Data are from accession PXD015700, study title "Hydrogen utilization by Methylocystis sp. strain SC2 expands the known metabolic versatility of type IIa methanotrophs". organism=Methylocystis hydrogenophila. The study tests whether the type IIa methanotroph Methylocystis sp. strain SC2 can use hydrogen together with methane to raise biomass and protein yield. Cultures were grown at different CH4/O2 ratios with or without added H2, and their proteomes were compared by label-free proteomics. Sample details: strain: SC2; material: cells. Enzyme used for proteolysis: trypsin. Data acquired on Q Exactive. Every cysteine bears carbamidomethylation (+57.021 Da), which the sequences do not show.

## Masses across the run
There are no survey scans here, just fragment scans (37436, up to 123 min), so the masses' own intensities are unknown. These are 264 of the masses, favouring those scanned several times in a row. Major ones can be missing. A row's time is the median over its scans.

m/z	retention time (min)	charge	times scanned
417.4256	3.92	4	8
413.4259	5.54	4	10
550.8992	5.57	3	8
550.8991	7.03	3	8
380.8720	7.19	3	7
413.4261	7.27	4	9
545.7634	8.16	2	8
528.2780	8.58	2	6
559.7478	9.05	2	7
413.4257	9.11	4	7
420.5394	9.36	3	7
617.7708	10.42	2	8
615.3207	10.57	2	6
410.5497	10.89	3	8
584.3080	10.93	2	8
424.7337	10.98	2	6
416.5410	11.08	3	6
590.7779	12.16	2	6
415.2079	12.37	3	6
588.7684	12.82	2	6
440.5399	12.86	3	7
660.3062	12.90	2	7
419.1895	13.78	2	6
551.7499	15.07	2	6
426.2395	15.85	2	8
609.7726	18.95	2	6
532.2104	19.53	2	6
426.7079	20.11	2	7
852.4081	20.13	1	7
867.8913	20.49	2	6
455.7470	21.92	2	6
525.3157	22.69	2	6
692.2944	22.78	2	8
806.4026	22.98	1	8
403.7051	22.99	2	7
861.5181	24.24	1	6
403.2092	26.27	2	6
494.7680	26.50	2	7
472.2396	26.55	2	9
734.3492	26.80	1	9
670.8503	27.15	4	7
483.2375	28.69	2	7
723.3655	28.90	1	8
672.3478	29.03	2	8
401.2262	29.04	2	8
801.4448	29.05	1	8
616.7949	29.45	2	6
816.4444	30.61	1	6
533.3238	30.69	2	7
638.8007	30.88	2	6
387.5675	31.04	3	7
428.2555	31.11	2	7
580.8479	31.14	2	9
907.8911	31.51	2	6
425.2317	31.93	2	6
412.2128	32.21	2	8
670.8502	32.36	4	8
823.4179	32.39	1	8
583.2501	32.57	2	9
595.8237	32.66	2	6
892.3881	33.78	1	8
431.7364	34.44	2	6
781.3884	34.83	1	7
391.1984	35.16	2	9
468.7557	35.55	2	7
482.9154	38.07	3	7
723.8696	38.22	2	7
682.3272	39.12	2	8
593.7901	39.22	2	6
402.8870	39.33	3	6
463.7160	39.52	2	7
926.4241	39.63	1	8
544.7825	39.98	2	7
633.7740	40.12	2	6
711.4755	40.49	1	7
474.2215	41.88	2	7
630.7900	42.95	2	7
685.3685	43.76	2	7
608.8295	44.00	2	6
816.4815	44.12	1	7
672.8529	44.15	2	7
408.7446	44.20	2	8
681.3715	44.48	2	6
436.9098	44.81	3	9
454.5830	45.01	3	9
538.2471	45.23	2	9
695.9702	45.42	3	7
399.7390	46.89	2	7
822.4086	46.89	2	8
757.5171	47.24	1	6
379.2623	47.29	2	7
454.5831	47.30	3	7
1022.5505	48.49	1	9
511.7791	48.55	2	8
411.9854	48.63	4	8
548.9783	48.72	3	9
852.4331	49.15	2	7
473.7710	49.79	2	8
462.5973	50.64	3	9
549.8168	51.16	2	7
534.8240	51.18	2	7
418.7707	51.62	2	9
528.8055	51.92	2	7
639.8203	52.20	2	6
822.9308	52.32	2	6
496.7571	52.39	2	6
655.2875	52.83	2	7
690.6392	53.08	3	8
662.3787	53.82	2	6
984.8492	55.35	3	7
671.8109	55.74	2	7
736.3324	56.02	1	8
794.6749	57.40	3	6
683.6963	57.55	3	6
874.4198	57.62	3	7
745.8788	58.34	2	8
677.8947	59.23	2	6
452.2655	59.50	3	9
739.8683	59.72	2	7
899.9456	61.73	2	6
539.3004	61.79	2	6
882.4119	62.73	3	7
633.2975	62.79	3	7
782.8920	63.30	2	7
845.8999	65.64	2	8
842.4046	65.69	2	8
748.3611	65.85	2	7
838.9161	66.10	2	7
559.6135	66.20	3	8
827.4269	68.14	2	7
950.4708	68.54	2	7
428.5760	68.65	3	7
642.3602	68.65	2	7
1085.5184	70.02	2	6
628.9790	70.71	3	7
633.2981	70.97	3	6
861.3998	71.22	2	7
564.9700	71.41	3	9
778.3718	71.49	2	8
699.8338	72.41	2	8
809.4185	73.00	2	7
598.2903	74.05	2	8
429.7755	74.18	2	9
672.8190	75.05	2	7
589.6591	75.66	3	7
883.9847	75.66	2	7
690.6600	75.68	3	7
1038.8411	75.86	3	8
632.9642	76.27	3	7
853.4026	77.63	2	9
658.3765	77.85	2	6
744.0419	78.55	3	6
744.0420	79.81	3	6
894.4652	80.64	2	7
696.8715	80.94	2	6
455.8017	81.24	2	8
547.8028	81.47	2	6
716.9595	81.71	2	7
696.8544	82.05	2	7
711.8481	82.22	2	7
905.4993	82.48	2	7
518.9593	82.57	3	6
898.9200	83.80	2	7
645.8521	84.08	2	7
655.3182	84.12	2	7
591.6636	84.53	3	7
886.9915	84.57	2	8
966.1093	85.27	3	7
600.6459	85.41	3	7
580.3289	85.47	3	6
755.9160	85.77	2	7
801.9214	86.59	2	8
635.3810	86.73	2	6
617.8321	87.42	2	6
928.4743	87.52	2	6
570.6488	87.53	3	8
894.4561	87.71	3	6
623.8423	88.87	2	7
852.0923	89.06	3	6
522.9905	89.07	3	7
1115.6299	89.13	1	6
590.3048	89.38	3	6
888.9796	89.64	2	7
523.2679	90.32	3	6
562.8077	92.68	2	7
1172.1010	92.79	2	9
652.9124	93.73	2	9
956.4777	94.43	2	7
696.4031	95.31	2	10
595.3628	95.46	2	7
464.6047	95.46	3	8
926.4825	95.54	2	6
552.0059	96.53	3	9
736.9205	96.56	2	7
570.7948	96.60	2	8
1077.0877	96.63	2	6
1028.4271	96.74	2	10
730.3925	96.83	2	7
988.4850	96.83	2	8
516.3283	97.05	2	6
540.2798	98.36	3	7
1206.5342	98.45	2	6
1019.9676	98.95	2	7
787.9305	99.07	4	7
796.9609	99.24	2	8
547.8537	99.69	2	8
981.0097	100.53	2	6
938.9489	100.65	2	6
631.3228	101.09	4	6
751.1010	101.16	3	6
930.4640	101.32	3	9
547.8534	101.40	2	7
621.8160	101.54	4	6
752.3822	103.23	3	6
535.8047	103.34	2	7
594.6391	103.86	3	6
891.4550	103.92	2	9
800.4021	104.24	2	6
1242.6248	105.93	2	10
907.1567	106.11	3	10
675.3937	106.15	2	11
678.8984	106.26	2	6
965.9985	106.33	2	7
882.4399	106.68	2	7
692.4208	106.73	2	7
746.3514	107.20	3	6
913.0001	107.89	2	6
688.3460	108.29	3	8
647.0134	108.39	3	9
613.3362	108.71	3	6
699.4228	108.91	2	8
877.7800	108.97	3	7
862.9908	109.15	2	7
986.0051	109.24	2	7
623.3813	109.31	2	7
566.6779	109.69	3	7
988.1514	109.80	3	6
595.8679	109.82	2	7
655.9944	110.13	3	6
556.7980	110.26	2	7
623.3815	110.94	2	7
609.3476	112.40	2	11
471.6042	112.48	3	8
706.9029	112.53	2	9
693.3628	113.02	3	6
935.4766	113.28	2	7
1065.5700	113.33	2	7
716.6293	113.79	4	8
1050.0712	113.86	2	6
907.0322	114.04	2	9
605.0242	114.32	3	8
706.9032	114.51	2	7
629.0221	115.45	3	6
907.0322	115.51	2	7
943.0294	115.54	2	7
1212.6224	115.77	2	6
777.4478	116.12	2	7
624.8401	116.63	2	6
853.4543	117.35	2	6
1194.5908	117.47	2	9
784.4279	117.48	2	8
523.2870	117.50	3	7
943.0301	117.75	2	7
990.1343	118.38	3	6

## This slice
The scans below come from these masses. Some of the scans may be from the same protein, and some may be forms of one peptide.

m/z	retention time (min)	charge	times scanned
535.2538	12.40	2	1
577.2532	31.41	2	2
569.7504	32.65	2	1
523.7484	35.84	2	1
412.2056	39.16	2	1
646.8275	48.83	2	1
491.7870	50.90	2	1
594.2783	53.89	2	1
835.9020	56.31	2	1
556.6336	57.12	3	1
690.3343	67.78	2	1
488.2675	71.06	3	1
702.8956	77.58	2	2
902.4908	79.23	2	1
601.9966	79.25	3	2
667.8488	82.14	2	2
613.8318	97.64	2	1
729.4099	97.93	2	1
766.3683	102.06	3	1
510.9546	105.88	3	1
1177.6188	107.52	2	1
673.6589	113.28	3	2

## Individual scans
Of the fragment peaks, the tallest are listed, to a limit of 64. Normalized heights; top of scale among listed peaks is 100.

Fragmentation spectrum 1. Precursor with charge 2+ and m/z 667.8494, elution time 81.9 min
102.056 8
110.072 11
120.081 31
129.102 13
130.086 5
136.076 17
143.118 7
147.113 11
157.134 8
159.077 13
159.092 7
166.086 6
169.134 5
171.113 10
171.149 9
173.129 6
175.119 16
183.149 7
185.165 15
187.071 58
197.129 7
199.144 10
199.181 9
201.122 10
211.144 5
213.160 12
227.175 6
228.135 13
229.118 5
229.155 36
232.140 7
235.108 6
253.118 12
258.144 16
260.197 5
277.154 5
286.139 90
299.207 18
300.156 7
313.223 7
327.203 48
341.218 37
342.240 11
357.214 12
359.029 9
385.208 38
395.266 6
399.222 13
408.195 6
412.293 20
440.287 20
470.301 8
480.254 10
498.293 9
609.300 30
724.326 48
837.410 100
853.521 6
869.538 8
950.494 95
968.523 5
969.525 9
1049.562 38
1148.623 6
Labelled peaks:
ion	m/z
y1 +R	175.119
y2 +G	232.140
y4 +FT	480.254
y5 +E	609.300
y6 +D	724.326
y7 +I	837.410
y8 +I	950.494
y9 +V	1049.562
y10 +V	1148.623
b2 +GE	187.071
b3 +V	286.139
b4 +V	385.208
b5 +I	498.293
a2	159.077
a3	258.144
a4	357.214
a5	470.301
int(VV-CO)	171.149
int(VI-CO)	185.165
int(VV)	199.144
int(II-CO)	199.181
int(EV-CO)	201.122
int(VI)	213.160
int(II)	227.175
int(EV)	229.118
E immonium	102.056
F immonium	120.081
Match: GEVVIIDEFTGR (confidence 99%)
Protein: Protein translocase subunit SecA (secA, A0A3G8M881, Methylocystis rosea)

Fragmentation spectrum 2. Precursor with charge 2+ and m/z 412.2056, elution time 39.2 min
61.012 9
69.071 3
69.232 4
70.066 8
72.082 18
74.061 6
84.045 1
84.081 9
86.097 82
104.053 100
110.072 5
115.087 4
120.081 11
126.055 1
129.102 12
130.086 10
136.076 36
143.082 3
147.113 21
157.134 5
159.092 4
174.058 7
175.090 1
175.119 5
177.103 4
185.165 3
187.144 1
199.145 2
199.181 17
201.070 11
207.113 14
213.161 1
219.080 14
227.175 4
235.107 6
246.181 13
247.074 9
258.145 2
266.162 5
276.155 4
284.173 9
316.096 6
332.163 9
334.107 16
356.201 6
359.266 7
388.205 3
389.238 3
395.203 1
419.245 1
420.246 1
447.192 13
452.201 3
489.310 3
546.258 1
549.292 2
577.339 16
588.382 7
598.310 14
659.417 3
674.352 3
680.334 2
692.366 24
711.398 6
Labelled peaks:
ion	m/z
y1 +K	147.113
y2 +V	246.181
y3 +L	359.266
y5 +SM	577.339
y6 +D	692.366
b2 +MD	247.074
b3 +S	334.107
y1-H2O	129.102
y1-NH3	130.086
y6-H2O	674.352
b3-H2O	316.096
a2	219.080
int(LV-CO)	185.165
int(LV)	213.161
int(SML)	332.163
int(DSML)	447.192
V immonium	72.082
K-NH3 immonium	84.081
L/I immonium	86.097
M immonium	104.053
Match: MDSMLVK (confidence 99%)
Protein: Protein translocase subunit SecA (secA, A0A3G8M881, Methylocystis rosea)

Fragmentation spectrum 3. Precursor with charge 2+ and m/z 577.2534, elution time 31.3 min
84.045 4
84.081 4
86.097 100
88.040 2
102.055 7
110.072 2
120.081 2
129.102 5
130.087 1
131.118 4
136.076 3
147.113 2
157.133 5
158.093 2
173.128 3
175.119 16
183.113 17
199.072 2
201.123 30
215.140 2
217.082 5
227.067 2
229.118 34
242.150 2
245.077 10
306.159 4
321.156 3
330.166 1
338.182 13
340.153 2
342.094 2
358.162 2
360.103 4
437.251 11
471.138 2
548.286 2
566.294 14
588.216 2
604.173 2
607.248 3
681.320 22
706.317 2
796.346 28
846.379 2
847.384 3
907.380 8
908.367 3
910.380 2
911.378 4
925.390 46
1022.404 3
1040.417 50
Labelled peaks:
ion	m/z
y1 +R	175.119
y2 +Y	338.182
y3 +V	437.251
y4 +E	566.294
y5 +D	681.320
y6 +D	796.346
y7 +E	925.390
y8 +D	1040.417
b2 +LD	229.118
b3 +E	358.162
b5 +DD	588.216
y1-NH3	158.093
y2-NH3	321.156
y4-H2O	548.286
y7-H2O	907.380
y7-NH3	908.367
y8-H2O	1022.404
b3-H2O	340.153
a2	201.123
a3	330.166
int(DE-CO)	217.082
int(DE-H2O)	227.067
int(DE)	245.077
int(DED-H2O)	342.094
int(DED)	360.103
E-H2O immonium	84.045
L/I immonium	86.097
D immonium	88.040
E immonium	102.055
Y immonium	136.076
Match: LDEDDEVYR (confidence 99%)
Protein: Protein translocase subunit SecA (secA, A0A3G8M881, Methylocystis rosea)

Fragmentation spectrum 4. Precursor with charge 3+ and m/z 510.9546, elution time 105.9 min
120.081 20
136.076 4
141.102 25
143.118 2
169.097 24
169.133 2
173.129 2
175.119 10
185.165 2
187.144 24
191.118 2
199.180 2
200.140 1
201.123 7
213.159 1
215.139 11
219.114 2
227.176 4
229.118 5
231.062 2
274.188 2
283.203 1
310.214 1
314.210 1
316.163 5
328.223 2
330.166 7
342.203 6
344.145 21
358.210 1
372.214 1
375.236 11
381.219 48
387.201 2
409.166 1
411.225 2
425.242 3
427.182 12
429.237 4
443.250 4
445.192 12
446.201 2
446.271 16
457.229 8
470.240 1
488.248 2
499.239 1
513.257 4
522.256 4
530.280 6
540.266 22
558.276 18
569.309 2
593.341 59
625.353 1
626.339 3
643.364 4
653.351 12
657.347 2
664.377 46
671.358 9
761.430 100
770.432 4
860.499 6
Labelled peaks: nothing assigned
Match: no reliable match

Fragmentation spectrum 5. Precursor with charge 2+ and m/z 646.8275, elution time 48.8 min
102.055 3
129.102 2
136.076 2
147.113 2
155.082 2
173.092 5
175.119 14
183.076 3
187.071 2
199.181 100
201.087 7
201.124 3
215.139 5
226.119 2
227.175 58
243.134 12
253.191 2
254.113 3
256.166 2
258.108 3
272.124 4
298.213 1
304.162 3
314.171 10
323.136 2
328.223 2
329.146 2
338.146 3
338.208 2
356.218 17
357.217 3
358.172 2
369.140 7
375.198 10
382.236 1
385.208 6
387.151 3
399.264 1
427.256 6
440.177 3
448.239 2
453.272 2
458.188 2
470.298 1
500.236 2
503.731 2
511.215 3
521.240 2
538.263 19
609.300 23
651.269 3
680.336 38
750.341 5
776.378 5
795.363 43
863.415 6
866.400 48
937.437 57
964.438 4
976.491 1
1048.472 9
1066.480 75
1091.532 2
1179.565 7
Labelled peaks:
ion	m/z
y1 +R	175.119
y2 +E	304.162
y3 +A	375.198
y4 +Y	538.263
y5 +A	609.300
y6 +A	680.336
y7 +D	795.363
y8 +A	866.400
y9 +A	937.437
y10 +E	1066.480
y11 +L	1179.565
b2 +LL	227.175
b3 +E	356.218
b4 +A	427.256
y3-NH3	358.172
y4-NH3	521.240
y10-H2O	1048.472
b3-H2O	338.208
a2	199.181
a3	328.223
int(EA-CO)	173.092
int(EA-H2O)	183.076
int(AD)	187.071
int(EA)	201.087
int(LE-CO)	215.139
int(LE)	243.134
int(EAA-H2O)	254.113
int(AAD)	258.108
int(EAA)	272.124
int(LEA)	314.171
int(AADA)	329.146
int(LEAA)	385.208
int(EAAD)	387.151
E immonium	102.055
Y immonium	136.076
Match: LLEAADAAYAER (confidence 99%)
Protein: Protein translocase subunit SecA (secA, A0A3G8M881, Methylocystis rosea)
Probably co-isolated: EHAPSEVVDISGGDVATEK, 3+, precursor 647.31. Ions: y1 147.113, b3 338.146, y4 448.239, b6 651.269, b7 750.341, y8 776.378, y9 863.415, b9 964.438, y10 976.491

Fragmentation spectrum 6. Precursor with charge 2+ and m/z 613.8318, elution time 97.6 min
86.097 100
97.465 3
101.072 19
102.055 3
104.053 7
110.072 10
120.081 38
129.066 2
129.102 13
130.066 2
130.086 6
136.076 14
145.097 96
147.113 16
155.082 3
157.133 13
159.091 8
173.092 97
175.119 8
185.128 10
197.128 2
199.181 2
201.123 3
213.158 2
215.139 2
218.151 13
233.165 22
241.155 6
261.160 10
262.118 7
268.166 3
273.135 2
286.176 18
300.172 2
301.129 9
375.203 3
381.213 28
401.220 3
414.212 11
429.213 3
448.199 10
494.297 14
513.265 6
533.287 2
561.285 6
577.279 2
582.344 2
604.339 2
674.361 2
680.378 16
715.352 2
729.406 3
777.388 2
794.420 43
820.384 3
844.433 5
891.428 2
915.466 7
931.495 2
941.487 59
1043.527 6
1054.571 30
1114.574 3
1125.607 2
Labelled peaks:
ion	m/z
y1 +K	147.113
y2 +A	218.151
y3 +Y	381.213
y4 +L	494.297
y5 +W	680.378
y6 +N	794.420
y7 +F	941.487
y8 +L	1054.571
y9 +A	1125.607
b2 +TA	173.092
b3 +L	286.176
y1-H2O	129.102
y1-NH3	130.086
y2-NH3	201.123
y6-NH3	777.388
b2-H2O	155.082
b3-H2O	268.166
b6-H2O	715.352
a2	145.097
int(AL-CO)	157.133
int(AL)	185.128
int(LF-CO)	233.165
int(LF)	261.160
int(FN)	262.118
int(NW-CO)	273.135
int(WL)	300.172
int(NW)	301.129
int(LFN)	375.203
int(NWL)	414.212
int(FNW)	448.199
int(LFNW)	561.285
int(NWLY)	577.279
L/I immonium	86.097
F immonium	120.081
Y immonium	136.076
W immonium	159.091
Match: TALFNWLYAK (confidence 99%)
Protein: Glutamate--tRNA ligase (gltX, A0A3G8MBL0, Methylocystis rosea)

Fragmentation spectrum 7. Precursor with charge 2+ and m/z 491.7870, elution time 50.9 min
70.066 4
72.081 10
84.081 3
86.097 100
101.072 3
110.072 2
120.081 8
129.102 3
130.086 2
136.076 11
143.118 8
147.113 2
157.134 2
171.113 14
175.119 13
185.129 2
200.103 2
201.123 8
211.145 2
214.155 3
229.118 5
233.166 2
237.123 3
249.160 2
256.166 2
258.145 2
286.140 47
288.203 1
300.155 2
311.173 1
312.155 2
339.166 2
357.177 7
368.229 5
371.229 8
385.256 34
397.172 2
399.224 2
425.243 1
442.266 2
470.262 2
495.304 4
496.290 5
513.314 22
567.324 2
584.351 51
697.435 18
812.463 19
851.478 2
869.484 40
Labelled peaks:
ion	m/z
y1 +R	175.119
y2 +L	288.203
y3 +P	385.256
y4 +Q	513.314
y5 +A	584.351
y6 +L	697.435
y7 +D	812.463
y8 +G	869.484
b2 +LG	171.113
b3 +D	286.140
b4 +L	399.224
b5 +A	470.262
y3-NH3	368.229
y4-H2O	495.304
y4-NH3	496.290
y5-NH3	567.324
y8-H2O	851.478
a2	143.118
a3	258.145
a4	371.229
a5	442.266
int(LA-CO)	157.134
int(LA)	185.129
int(AQ)	200.103
int(DL-CO)	201.123
int(PL)	211.145
int(DL)	229.118
int(DLA)	300.155
int(GDLA)	357.177
P immonium	70.066
L/I immonium	86.097
Q immonium	101.072
Match: LGDLAQPLR (confidence 99%)
Protein: Glutamate--tRNA ligase (gltX, A0A3G8MBL0, Methylocystis rosea)

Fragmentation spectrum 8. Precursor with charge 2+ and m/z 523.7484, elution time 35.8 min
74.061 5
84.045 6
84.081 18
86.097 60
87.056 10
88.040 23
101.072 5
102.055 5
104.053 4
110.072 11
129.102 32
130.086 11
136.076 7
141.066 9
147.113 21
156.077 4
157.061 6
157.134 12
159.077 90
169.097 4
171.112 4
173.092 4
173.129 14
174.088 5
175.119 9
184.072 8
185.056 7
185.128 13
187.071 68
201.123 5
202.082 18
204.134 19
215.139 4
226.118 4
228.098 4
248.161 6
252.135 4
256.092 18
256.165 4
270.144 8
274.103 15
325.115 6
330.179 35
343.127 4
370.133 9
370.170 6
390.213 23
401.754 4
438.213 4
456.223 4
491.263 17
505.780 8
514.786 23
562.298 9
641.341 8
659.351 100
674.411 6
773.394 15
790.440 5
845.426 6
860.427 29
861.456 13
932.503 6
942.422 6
Labelled peaks:
ion	m/z
y1 +K	147.113
y2 +G	204.134
y3 +W	390.213
y4 +T	491.263
y5 +A	562.298
y6 +P	659.351
y6++	330.179
y7 +N	773.394
y8 +S	860.427
b2 +DA	187.071
b3 +S	274.103
y1-H2O	129.102
y1-NH3	130.086
y6-H2O	641.341
b3-H2O	256.092
b4-H2O	370.133
a1	88.040
a2	159.077
int(PA)	169.097
int(AT)	173.092
int(SN-CO)	174.088
int(SN-H2O)	184.072
int(SN)	202.082
int(PAT-H2O)	252.135
int(PAT)	270.144
int(ASNP)	370.170
int(PATW)	456.223
T immonium	74.061
K-NH3 immonium	84.081
N immonium	87.056
Match: DASNPATWGK (confidence 99%)
Protein: Protein translocase subunit SecA (secA, A0A3G8M881, Methylocystis rosea)

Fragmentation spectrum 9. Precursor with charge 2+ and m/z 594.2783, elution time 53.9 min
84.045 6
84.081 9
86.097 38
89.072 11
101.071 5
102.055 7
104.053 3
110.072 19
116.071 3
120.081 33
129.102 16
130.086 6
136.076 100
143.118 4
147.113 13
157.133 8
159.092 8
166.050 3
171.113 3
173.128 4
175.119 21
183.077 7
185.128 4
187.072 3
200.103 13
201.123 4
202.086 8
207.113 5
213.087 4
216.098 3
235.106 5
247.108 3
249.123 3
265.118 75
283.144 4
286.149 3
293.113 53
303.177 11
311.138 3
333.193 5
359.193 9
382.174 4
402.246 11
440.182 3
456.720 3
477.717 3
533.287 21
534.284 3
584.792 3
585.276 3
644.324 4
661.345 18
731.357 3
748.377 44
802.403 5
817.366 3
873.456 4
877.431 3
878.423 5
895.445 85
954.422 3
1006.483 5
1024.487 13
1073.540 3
Labelled peaks:
ion	m/z
y1 +R	175.119
y2 +Q	303.177
y3 +V	402.246
y4 +M	533.287
y5 +Q	661.345
y6 +S	748.377
y7 +F	895.445
y8 +E	1024.487
b2 +YE	293.113
b3 +F	440.182
y2-NH3	286.149
y5-NH3	644.324
y6-NH3	731.357
y7-H2O	877.431
y7-NH3	878.423
y8-H2O	1006.483
a2	265.118
precursor-H2O++	585.276
int(FS-CO)	207.113
int(SQ)	216.098
int(FS)	235.106
E-H2O immonium	84.045
Q immonium	101.071
E immonium	102.055
M immonium	104.053
F immonium	120.081
Y immonium	136.076
Match: YEFSQMVQR (confidence 99%)
Protein: Protein translocase subunit SecA (secA, A0A3G8M881, Methylocystis rosea)

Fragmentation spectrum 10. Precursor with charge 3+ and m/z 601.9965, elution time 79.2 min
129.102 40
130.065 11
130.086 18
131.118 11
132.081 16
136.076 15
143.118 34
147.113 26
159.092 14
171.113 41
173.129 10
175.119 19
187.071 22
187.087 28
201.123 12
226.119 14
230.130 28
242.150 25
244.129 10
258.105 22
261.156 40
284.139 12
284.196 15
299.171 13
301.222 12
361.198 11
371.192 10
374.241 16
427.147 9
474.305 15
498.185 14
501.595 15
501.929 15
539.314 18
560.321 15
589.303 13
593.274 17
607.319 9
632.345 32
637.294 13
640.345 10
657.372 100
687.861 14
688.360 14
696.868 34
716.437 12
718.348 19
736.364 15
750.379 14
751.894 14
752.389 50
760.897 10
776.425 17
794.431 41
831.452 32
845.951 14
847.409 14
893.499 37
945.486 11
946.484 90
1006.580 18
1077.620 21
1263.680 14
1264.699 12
Labelled peaks:
ion	m/z
y1 +K	147.113
y2 +N	261.156
y3 +I	374.241
y4 +W	560.321
y5 +P	657.372
y6 +H	794.431
y7 +V	893.499
y8 +I	1006.580
y9 +A	1077.620
y9++	539.314
y11 +GE	1263.680
y11++	632.345
y12++ +E	696.868
y13++ +Q	760.897
y15++ +GL	845.951
b2 +LG	171.113
b3 +L	284.196
y1-H2O	129.102
y1-NH3	130.086
y2-NH3	244.129
y5-NH3	640.345
y12-H2O++	687.861
y12-NH3++	688.360
y13-H2O++	751.894
y13-NH3++	752.389
a2	143.118
int(EG)	187.071
int(LQ)	242.150
int(PW)	284.139
int(GLQ)	299.171
int(LQE)	371.192
W immonium	159.092
Match: LGLQEGEAIVHPWINK (confidence 99%)
Protein: Protein translocase subunit SecA (secA, A0A3G8M881, Methylocystis rosea)

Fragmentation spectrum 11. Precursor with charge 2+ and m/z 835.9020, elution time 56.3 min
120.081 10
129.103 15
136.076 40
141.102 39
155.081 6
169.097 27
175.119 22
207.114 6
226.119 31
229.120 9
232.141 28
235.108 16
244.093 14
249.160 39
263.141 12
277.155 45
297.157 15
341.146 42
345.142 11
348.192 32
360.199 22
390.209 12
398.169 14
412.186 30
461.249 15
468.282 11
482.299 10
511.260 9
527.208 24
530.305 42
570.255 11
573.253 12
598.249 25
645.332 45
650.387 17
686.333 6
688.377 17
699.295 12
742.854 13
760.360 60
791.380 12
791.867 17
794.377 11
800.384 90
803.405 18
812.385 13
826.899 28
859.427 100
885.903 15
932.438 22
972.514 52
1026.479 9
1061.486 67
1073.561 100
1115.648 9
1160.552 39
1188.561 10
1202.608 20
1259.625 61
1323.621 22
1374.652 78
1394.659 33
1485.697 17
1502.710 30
Labelled peaks:
ion	m/z
y1 +R	175.119
y2 +G	232.141
y3 +Q	360.199
y5 +AV	530.305
y6 +D	645.332
y7 +D	760.360
y8 +V	859.427
y9 +I	972.514
y10 +T	1073.561
y11 +E	1202.608
y12 +G	1259.625
y13 +D	1374.652
y14 +Q	1502.710
y15++ +P	800.384
b2 +AP	169.097
b3 +Q	297.157
b4 +D	412.186
b6 +GE	598.249
b7 +T	699.295
b8 +I	812.385
b10 +VD	1026.479
y14-NH3	1485.697
y14-H2O++	742.854
y15-H2O++	791.380
y15-NH3++	791.867
b8-H2O	794.377
a2	141.102
a6	570.255
precursor-H2O++	826.899
int(PQ)	226.119
int(QD)	244.093
int(PQD)	341.146
int(PQDG)	398.169
int(PQDGE)	527.208
Match: APQDGETIVDDAVQGR (confidence 99%)
Protein: Glutamate--tRNA ligase (gltX, A0A3G8MBL0, Methylocystis rosea)

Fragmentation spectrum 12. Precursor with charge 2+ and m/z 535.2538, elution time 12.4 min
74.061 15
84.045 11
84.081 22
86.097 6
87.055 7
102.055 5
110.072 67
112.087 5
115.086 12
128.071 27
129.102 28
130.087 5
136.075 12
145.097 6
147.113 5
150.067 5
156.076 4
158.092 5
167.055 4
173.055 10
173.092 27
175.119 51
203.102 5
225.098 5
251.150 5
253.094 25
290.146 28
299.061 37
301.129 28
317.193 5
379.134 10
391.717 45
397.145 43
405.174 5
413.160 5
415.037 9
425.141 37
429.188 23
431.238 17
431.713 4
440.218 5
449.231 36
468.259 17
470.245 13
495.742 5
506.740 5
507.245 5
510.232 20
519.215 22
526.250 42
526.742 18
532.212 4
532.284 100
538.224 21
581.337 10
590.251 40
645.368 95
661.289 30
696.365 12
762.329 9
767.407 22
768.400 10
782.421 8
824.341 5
Labelled peaks:
ion	m/z
y1 +R	175.119
y3 +AA	317.193
y4 +N	431.238
y5 +T	532.284
y6 +L	645.368
y7 +H	782.421
y7++	391.717
y8++ +D	449.231
y9++ +D	506.740
b2 +GD	173.055
b4 +DH	425.141
b5 +L	538.224
y1-NH3	158.092
a4	397.145
a5	510.232
precursor-H2O++	526.250
precursor-NH3++	526.742
int(DH-CO)	225.098
int(HL)	251.150
int(DH)	253.094
T immonium	74.061
L/I immonium	86.097
N immonium	87.055
H immonium	110.072
R-NH3 immonium	112.087
y9++ M+1	507.245
Match: GDDHLTNAAR (confidence 99%)
Protein: a variant or close relative of Glutamate--tRNA ligase (gltX, A0A3G8MBL0, Methylocystis rosea)

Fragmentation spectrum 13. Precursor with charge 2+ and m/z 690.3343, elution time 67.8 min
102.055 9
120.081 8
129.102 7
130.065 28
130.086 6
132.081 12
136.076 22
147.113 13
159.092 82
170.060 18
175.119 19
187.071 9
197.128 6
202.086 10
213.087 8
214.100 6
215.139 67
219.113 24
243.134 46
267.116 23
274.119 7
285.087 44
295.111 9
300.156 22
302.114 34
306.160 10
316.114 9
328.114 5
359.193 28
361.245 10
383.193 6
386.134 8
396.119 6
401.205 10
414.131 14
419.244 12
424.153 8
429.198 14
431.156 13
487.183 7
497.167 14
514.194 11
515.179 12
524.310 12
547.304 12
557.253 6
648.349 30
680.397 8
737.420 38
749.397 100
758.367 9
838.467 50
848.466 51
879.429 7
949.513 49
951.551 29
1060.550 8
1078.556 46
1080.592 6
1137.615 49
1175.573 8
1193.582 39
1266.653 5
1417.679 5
Labelled peaks:
ion	m/z
y1 +R	175.119
y2 +M	306.160
y3 +L	419.244
y4 +Q	547.304
y5 +T	648.349
y6 +T	749.397
y7 +V	848.466
y8 +T	949.513
y9 +E	1078.556
y10 +D	1193.582
b2 +WD	302.114
b3 +E	431.156
y9-H2O	1060.550
y10-H2O	1175.573
b4-H2O	514.194
a2	274.119
E immonium	102.055
W immonium	159.092
Match: WDETVTTQLMR (confidence 99%)
Protein: Protein translocase subunit SecA (secA, A0A3G8M881, Methylocystis rosea)
Probably co-isolated: LEGELTGGVYTLK, 2+, precursor 690.37. Ions: y1 147.113, b2 243.134, b3 300.156, y3 361.245, b4 429.198, y4 524.310, y6 680.397, y7 737.420, y8 838.467, y9 951.551, y10 1080.592, y11 1137.615, y12 1266.653

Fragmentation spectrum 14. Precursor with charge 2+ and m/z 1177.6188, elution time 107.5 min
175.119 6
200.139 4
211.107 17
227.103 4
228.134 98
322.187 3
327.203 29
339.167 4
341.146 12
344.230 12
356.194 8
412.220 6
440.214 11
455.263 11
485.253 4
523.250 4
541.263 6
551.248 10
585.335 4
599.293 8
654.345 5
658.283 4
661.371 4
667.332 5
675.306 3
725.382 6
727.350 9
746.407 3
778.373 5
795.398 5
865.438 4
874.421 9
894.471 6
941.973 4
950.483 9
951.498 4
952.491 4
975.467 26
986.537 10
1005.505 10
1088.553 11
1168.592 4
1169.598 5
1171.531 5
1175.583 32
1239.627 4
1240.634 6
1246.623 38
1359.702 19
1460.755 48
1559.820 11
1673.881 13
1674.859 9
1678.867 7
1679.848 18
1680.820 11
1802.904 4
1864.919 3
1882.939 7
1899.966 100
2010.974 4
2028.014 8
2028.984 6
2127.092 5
Labelled peaks:
ion	m/z
y1 +R	175.119
y2 +F	322.187
y3 +Y	485.253
y4 +N	599.293
y5 +Q	727.350
y6 +F	874.421
y7 +T	975.467
y8 +I	1088.553
y9 +S	1175.583
y10 +A	1246.623
y11 +L	1359.702
y12 +T	1460.755
y13 +V	1559.820
y15 +EN	1802.904
y16 +P	1899.966
y16++	950.483
y17 +Q	2028.014
y18 +V	2127.092
b2 +VQ	228.134
b3 +V	327.203
b4 +Q	455.263
b7 +PEN	795.398
b8 +V	894.471
y16-NH3	1882.939
y16-NH3++	941.973
y17-NH3	2010.974
y17-H2O++	1005.505
b2-NH3	211.107
b7-NH3	778.373
a2	200.139
int(PE)	227.103
int(PEN)	341.146
int(QVQ)	356.194
int(PENV)	440.214
int(PENVT)	541.263
int(PENVTL)	654.345
Match: VQVQPENVTLASITFQNYFR (confidence 90%)
Protein: Protein translocase subunit SecA (secA, A0A3G8M881, Methylocystis rosea)

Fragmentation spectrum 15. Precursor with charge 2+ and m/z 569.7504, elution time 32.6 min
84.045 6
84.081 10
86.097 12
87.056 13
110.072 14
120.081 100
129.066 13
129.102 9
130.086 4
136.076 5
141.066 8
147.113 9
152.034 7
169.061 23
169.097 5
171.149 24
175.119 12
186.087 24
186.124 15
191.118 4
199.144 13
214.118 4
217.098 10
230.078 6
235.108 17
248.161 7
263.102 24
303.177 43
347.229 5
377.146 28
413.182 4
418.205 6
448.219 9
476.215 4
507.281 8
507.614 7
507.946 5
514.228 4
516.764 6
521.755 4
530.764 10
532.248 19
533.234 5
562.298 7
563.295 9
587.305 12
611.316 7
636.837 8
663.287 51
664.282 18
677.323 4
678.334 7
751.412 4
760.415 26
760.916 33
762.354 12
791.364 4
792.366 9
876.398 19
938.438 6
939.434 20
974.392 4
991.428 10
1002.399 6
Labelled peaks:
ion	m/z
y1 +R	175.119
y2 +Q	303.177
y3 +D	418.205
y4 +N	532.248
y5 +M	663.287
y6 +V	762.354
y7 +N	876.398
y8 +D	991.428
b2 +FD	263.102
b3 +N	377.146
b4 +V	476.215
y8-NH3	974.392
a2	235.108
a4	448.219
int(NV-CO)	186.124
int(NV)	214.118
int(DN)	230.078
Q-NH3 immonium	84.045
N immonium	87.056
F immonium	120.081
Match: FDNVMNDQR (confidence 99%)
Protein: Protein translocase subunit SecA (secA, A0A3G8M881, Methylocystis rosea)

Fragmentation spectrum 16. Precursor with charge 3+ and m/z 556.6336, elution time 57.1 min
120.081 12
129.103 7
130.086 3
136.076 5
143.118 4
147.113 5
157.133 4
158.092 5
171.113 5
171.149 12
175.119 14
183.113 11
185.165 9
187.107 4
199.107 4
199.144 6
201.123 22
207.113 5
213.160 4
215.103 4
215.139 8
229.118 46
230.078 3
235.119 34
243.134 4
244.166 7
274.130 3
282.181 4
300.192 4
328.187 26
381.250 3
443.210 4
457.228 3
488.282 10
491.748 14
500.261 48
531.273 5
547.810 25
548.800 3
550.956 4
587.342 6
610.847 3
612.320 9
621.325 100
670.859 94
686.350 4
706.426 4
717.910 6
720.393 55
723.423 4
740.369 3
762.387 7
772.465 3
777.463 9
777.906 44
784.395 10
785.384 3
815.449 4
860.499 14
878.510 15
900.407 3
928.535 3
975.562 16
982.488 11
Labelled peaks:
ion	m/z
y1 +R	175.119
y4 +PVC	531.273
y8++	500.261
y10++ +EI	621.325
y11++ +V	670.859
y12++ +V	720.393
y13++ +D	777.906
b2 +LD	229.118
b3 +V	328.187
y1-NH3	158.092
y6-NH3	784.395
y8-NH3	982.488
y8-NH3++	491.748
y10-H2O++	612.320
a2	201.123
a3	300.192
precursor-NH3+++	550.956
int(PT-CO)	171.113
int(VV-CO)	171.149
int(DV-CO)	187.107
int(PT)	199.107
int(VV)	199.144
int(DV)	215.103
int(EI-CO)	215.139
int(EI)	243.134
Match: LDVVEIPTNRPVCR (confidence 99%)
Protein: a variant or close relative of Protein translocase subunit SecA (secA, A0A3G8M881, Methylocystis rosea)

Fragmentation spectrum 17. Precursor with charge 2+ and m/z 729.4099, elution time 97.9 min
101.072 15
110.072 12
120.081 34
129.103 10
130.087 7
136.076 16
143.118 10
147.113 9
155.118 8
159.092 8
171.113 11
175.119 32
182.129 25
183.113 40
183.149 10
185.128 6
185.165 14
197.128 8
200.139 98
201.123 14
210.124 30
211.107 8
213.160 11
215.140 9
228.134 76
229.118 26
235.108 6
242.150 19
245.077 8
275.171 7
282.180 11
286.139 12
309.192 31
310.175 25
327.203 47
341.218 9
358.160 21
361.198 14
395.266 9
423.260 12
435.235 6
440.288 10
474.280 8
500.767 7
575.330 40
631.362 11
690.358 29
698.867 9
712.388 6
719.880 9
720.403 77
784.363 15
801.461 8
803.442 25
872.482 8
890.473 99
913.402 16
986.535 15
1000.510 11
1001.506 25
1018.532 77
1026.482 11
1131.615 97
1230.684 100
Labelled peaks:
ion	m/z
y1 +R	175.119
y2 +W	361.198
y3 +L	474.280
y4 +T	575.330
y5 +D	690.358
y6 +L	803.442
y7 +S	890.473
y8 +Q	1018.532
y9 +L	1131.615
y10 +V	1230.684
b2 +QV	228.134
b3 +V	327.203
b4 +L	440.288
y8-NH3	1001.506
y8-H2O++	500.767
b2-H2O	210.124
b2-NH3	211.107
b3-H2O	309.192
b3-NH3	310.175
b4-NH3	423.260
a1	101.072
a2	200.139
precursor-H2O++	720.403
int(SL-H2O)	183.113
int(VL-CO)	185.165
int(TL-H2O)	197.128
int(SL)	201.123
int(VL)	213.160
int(TL)	215.140
int(LD)	229.118
int(LQ)	242.150
int(VLQ)	341.218
W immonium	159.092
Match: QVVLQSLDTLWR (confidence 99%)
Protein: Protein translocase subunit SecA (secA, A0A3G8M881, Methylocystis rosea)

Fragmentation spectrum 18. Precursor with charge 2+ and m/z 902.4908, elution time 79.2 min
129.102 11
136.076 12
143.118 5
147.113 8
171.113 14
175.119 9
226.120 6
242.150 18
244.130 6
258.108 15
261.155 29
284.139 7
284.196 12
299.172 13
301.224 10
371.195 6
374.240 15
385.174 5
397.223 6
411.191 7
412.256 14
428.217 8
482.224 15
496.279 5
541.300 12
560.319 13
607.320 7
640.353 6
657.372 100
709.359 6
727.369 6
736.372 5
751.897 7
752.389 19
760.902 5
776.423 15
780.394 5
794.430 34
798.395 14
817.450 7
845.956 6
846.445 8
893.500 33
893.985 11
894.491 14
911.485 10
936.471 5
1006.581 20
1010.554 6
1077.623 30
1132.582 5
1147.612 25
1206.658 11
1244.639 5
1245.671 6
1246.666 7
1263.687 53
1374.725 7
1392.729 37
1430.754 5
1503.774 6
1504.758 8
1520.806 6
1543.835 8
The same neutral mass as scan 10, in a different charge state and at about the same time. Recurring here: scan 10's y5, y6, y7, y8, y9, y11, y13++ and y15++.
Labelled peaks:
ion	m/z
y1 +K	147.113
y2 +N	261.155
y3 +I	374.240
y4 +W	560.319
y5 +P	657.372
y6 +H	794.430
y7 +V	893.500
y8 +I	1006.581
y9 +A	1077.623
y10 +E	1206.658
y11 +G	1263.687
y12 +E	1392.729
y13 +Q	1520.806
y13++	760.902
y14++ +L	817.450
y15++ +G	845.956
b2 +LG	171.113
b3 +L	284.196
b4 +Q	412.256
b5 +E	541.300
b7 +GE	727.369
b8 +A	798.395
b9 +I	911.485
b10 +V	1010.554
b11 +H	1147.612
b13 +PW	1430.754
b14 +I	1543.835
y1-H2O	129.102
y2-NH3	244.130
y5-NH3	640.353
y11-H2O	1245.671
y11-NH3	1246.666
y12-H2O	1374.725
y13-NH3	1503.774
y13-H2O++	751.897
y13-NH3++	752.389
b7-H2O	709.359
b8-H2O	780.394
a2	143.118
precursor-NH3++	893.985
int(LQ)	242.150
int(QE)	258.108
int(PW)	284.139
int(GLQ)	299.172
int(LQE)	371.195
int(PWI)	397.223
int(GLQE)	428.217
precursor-NH3++ M+1	894.491
Match: LGLQEGEAIVHPWINK (confidence 99%)
Protein: Protein translocase subunit SecA (secA, A0A3G8M881, Methylocystis rosea)

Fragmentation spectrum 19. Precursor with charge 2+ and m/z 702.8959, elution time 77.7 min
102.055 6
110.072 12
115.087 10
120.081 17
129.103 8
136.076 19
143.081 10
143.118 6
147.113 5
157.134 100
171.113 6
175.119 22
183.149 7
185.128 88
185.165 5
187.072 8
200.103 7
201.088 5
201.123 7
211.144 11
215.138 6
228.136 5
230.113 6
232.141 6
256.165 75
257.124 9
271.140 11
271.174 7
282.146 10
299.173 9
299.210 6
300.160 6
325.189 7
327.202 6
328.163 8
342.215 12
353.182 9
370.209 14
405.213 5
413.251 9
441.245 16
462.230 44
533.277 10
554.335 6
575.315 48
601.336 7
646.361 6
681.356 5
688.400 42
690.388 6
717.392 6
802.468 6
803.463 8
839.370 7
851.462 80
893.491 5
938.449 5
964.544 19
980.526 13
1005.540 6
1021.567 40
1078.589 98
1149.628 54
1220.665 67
Labelled peaks:
ion	m/z
y1 +R	175.119
y3 +TE	405.213
y4 +G	462.230
y5 +I	575.315
y6 +I	688.400
y7 +Y	851.462
y8 +L	964.544
y9 +G	1021.567
y10 +G	1078.589
y11 +A	1149.628
y12 +A	1220.665
b2 +AL	185.128
b3 +A	256.165
b4 +A	327.202
b6 +GG	441.245
b7 +L	554.335
b8 +Y	717.392
a2	157.134
a4	299.210
a6	413.251
int(AA-CO)	115.087
int(AA)	143.081
int(GL-CO)	143.118
int(GL)	171.113
int(AAG)	200.103
int(GGL)	228.136
int(AAGG)	257.124
int(AGGL)	299.173
E immonium	102.055
Y immonium	136.076
Match: ALAAGGLYIIGTER (confidence 50%); alternatively AIAAGGLYIIGTER (confidence 50%)
Protein: Protein translocase subunit SecA (secA, A0A3G8M881, Methylocystis rosea)

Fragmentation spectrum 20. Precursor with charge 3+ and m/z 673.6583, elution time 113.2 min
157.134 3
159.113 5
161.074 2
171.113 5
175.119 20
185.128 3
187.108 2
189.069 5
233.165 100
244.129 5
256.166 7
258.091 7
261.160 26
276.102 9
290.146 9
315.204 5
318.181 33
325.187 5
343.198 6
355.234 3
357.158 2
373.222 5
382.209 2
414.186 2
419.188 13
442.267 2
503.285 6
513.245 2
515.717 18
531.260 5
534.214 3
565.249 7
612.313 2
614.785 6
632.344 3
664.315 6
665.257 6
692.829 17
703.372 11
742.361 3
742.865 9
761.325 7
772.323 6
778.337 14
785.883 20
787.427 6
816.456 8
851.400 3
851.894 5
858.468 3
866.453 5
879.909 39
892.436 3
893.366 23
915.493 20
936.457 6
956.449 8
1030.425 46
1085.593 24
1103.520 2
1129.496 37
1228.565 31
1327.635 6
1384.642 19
Labelled peaks:
ion	m/z
y1 +R	175.119
y2 +D	290.146
y3 +E	419.188
y4 +D	534.214
y5 +M	665.257
y6 +L	778.337
y7 +D	893.366
y8 +H	1030.425
y8++	515.717
y9 +V	1129.496
y9++	565.249
y10 +V	1228.565
y10++	614.785
y11 +V	1327.635
y11++	664.315
y12 +G	1384.642
y12++	692.829
y13++ +V	742.361
y14++ +S	785.883
y15++ +M	851.400
y16++ +G	879.909
y17++ +L	936.457
b2 +FL	261.160
b3 +G	318.181
b12-H2O++	612.313
a2	233.165
int(SV-CO)	159.113
int(GM-CO)	161.074
int(LG)	171.113
int(SV)	187.108
int(GM)	189.069
int(SVG)	244.129
int(VGV)	256.166
int(GMS-H2O)	258.091
int(GMS)	276.102
int(SVGV)	343.198
int(VGVV)	355.234
Match: FLGMSVGVVVHDLMDEDR (confidence 99%)
Protein: a variant or close relative of Protein translocase subunit SecA (secA, A0A3G8M881, Methylocystis rosea)

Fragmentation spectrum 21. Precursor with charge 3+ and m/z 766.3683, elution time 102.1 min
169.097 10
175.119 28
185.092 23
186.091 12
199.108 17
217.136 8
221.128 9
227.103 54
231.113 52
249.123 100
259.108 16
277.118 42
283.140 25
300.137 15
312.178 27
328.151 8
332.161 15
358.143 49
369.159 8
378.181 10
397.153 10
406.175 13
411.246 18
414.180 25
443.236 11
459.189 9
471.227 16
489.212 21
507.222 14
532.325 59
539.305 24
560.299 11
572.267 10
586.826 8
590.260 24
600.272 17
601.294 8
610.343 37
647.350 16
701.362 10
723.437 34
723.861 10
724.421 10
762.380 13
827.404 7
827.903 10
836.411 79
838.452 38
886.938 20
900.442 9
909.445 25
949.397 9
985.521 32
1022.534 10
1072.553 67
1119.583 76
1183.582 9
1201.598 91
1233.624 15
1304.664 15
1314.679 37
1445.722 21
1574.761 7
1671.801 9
Labelled peaks:
ion	m/z
y1 +R	175.119
y2 +H	312.178
y3 +V	411.246
y4 +Q	539.305
y5 +A	610.343
y7 +DL	838.452
y8 +F	985.521
y9 +S	1072.553
b2 +EF	277.118
b2-H2O	259.108
b3-H2O	406.175
a2	249.123
Match: EFFSLPEM[+15.9949]IDSFDLAQVHR (confidence 98%)
Protein: a variant or close relative of Glutamate--tRNA ligase (gltX, A0A3G8MBL0, Methylocystis rosea)
Probably co-isolated: MPANPLFDDPIFR, 2+, precursor 766.88. Ions: b3 300.137, b4 414.180, y4 532.325, y5 647.350, y6 762.380, y7 909.445, y8 1022.534, y9 1119.583, y10 1233.624, y11 1304.664

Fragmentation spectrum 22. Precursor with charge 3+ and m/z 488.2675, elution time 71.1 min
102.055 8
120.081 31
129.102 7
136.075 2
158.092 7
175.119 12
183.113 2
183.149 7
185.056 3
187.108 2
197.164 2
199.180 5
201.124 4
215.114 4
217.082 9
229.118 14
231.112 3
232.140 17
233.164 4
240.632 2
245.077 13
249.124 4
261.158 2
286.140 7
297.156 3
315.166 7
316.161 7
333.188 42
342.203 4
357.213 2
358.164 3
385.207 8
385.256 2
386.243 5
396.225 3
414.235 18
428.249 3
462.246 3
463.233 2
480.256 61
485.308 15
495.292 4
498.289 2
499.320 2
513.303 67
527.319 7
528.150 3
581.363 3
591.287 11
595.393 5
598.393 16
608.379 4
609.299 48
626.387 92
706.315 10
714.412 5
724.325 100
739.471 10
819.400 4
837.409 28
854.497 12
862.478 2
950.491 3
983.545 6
Relative to scan 1, the neutral mass is about 128.10 Da heavier. The peaks in common include scan 1's y1, y2, y4, y5, y6, y7 and y8. Shifted by that mass: that scan's b2 to 315.166 (b3 here), b3 to 414.235 (b4 here), b4 to 513.303 (b5 here), b5 to 626.387 (b6 here).
Labelled peaks:
ion	m/z
y1 +R	175.119
y2 +G	232.140
y3 +T	333.188
y4 +F	480.256
y4++	240.632
y5 +E	609.299
y6 +D	724.325
y7 +I	837.409
y8 +I	950.491
b3 +KGE	315.166
b4 +V	414.235
b5 +V	513.303
b6 +I	626.387
b7 +I	739.471
b8 +D	854.497
b9 +E	983.545
y1-NH3	158.092
y2-NH3	215.114
y3-NH3	316.161
y4-H2O	462.246
y4-NH3	463.233
y5-H2O	591.287
y6-H2O	706.315
y7-H2O	819.400
b3-H2O	297.156
b4-H2O	396.225
b5-H2O	495.292
b6-H2O	608.379
a5	485.308
a6	598.393
int(EV-CO)	201.124
int(DE-CO)	217.082
int(EV)	229.118
int(FT-H2O)	231.112
int(DE)	245.077
int(FT)	249.124
int(GEV)	286.140
int(IID)	342.203
int(IDE)	358.164
int(GEVV)	385.207
E immonium	102.055
F immonium	120.081
Match: KGEVVIIDEFTGR (confidence 99%)
Protein: Protein translocase subunit SecA (secA, A0A3G8M881, Methylocystis rosea)

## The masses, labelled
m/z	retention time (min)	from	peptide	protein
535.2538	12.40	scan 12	GDDHLTNAAR	a variant or close relative of gltX
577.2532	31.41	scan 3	LDEDDEVYR	secA
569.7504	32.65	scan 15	FDNVMNDQR	secA
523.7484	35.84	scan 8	DASNPATWGK	secA
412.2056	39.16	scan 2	MDSMLVK	secA
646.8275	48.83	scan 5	LLEAADAAYAER	secA
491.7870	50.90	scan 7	LGDLAQPLR	gltX
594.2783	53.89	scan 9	YEFSQMVQR	secA
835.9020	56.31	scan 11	APQDGETIVDDAVQGR	gltX
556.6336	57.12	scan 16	LDVVEIPTNRPVCR	a variant or close relative of secA
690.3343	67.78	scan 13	WDETVTTQLMR	secA
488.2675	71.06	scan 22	KGEVVIIDEFTGR	secA
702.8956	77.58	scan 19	ALAAGGLYIIGTER (I or L uncertain)	secA
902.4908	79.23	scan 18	LGLQEGEAIVHPWINK	secA
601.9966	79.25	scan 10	LGLQEGEAIVHPWINK	secA
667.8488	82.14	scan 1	GEVVIIDEFTGR	secA
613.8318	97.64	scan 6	TALFNWLYAK	gltX
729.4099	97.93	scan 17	QVVLQSLDTLWR	secA
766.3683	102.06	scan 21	EFFSLPEM[+15.9949]IDSFDLAQVHR	a variant or close relative of gltX
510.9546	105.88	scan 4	unassigned	-
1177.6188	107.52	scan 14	VQVQPENVTLASITFQNYFR	secA
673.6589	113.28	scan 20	FLGMSVGVVVHDLMDEDR	a variant or close relative of secA

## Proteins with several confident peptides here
- Scans 1, 2, 3, 5, 8, 9, 10, 13, 14, 15, 16, 17, 18, 19, 20 and 22: 15 peptides of Protein translocase subunit SecA (secA, A0A3G8M881, Methylocystis rosea) or of its close relatives.
- Scans 6, 7, 11, 12 and 21: 5 peptides of Glutamate--tRNA ligase (gltX, A0A3G8MBL0, Methylocystis rosea) or of its close relatives.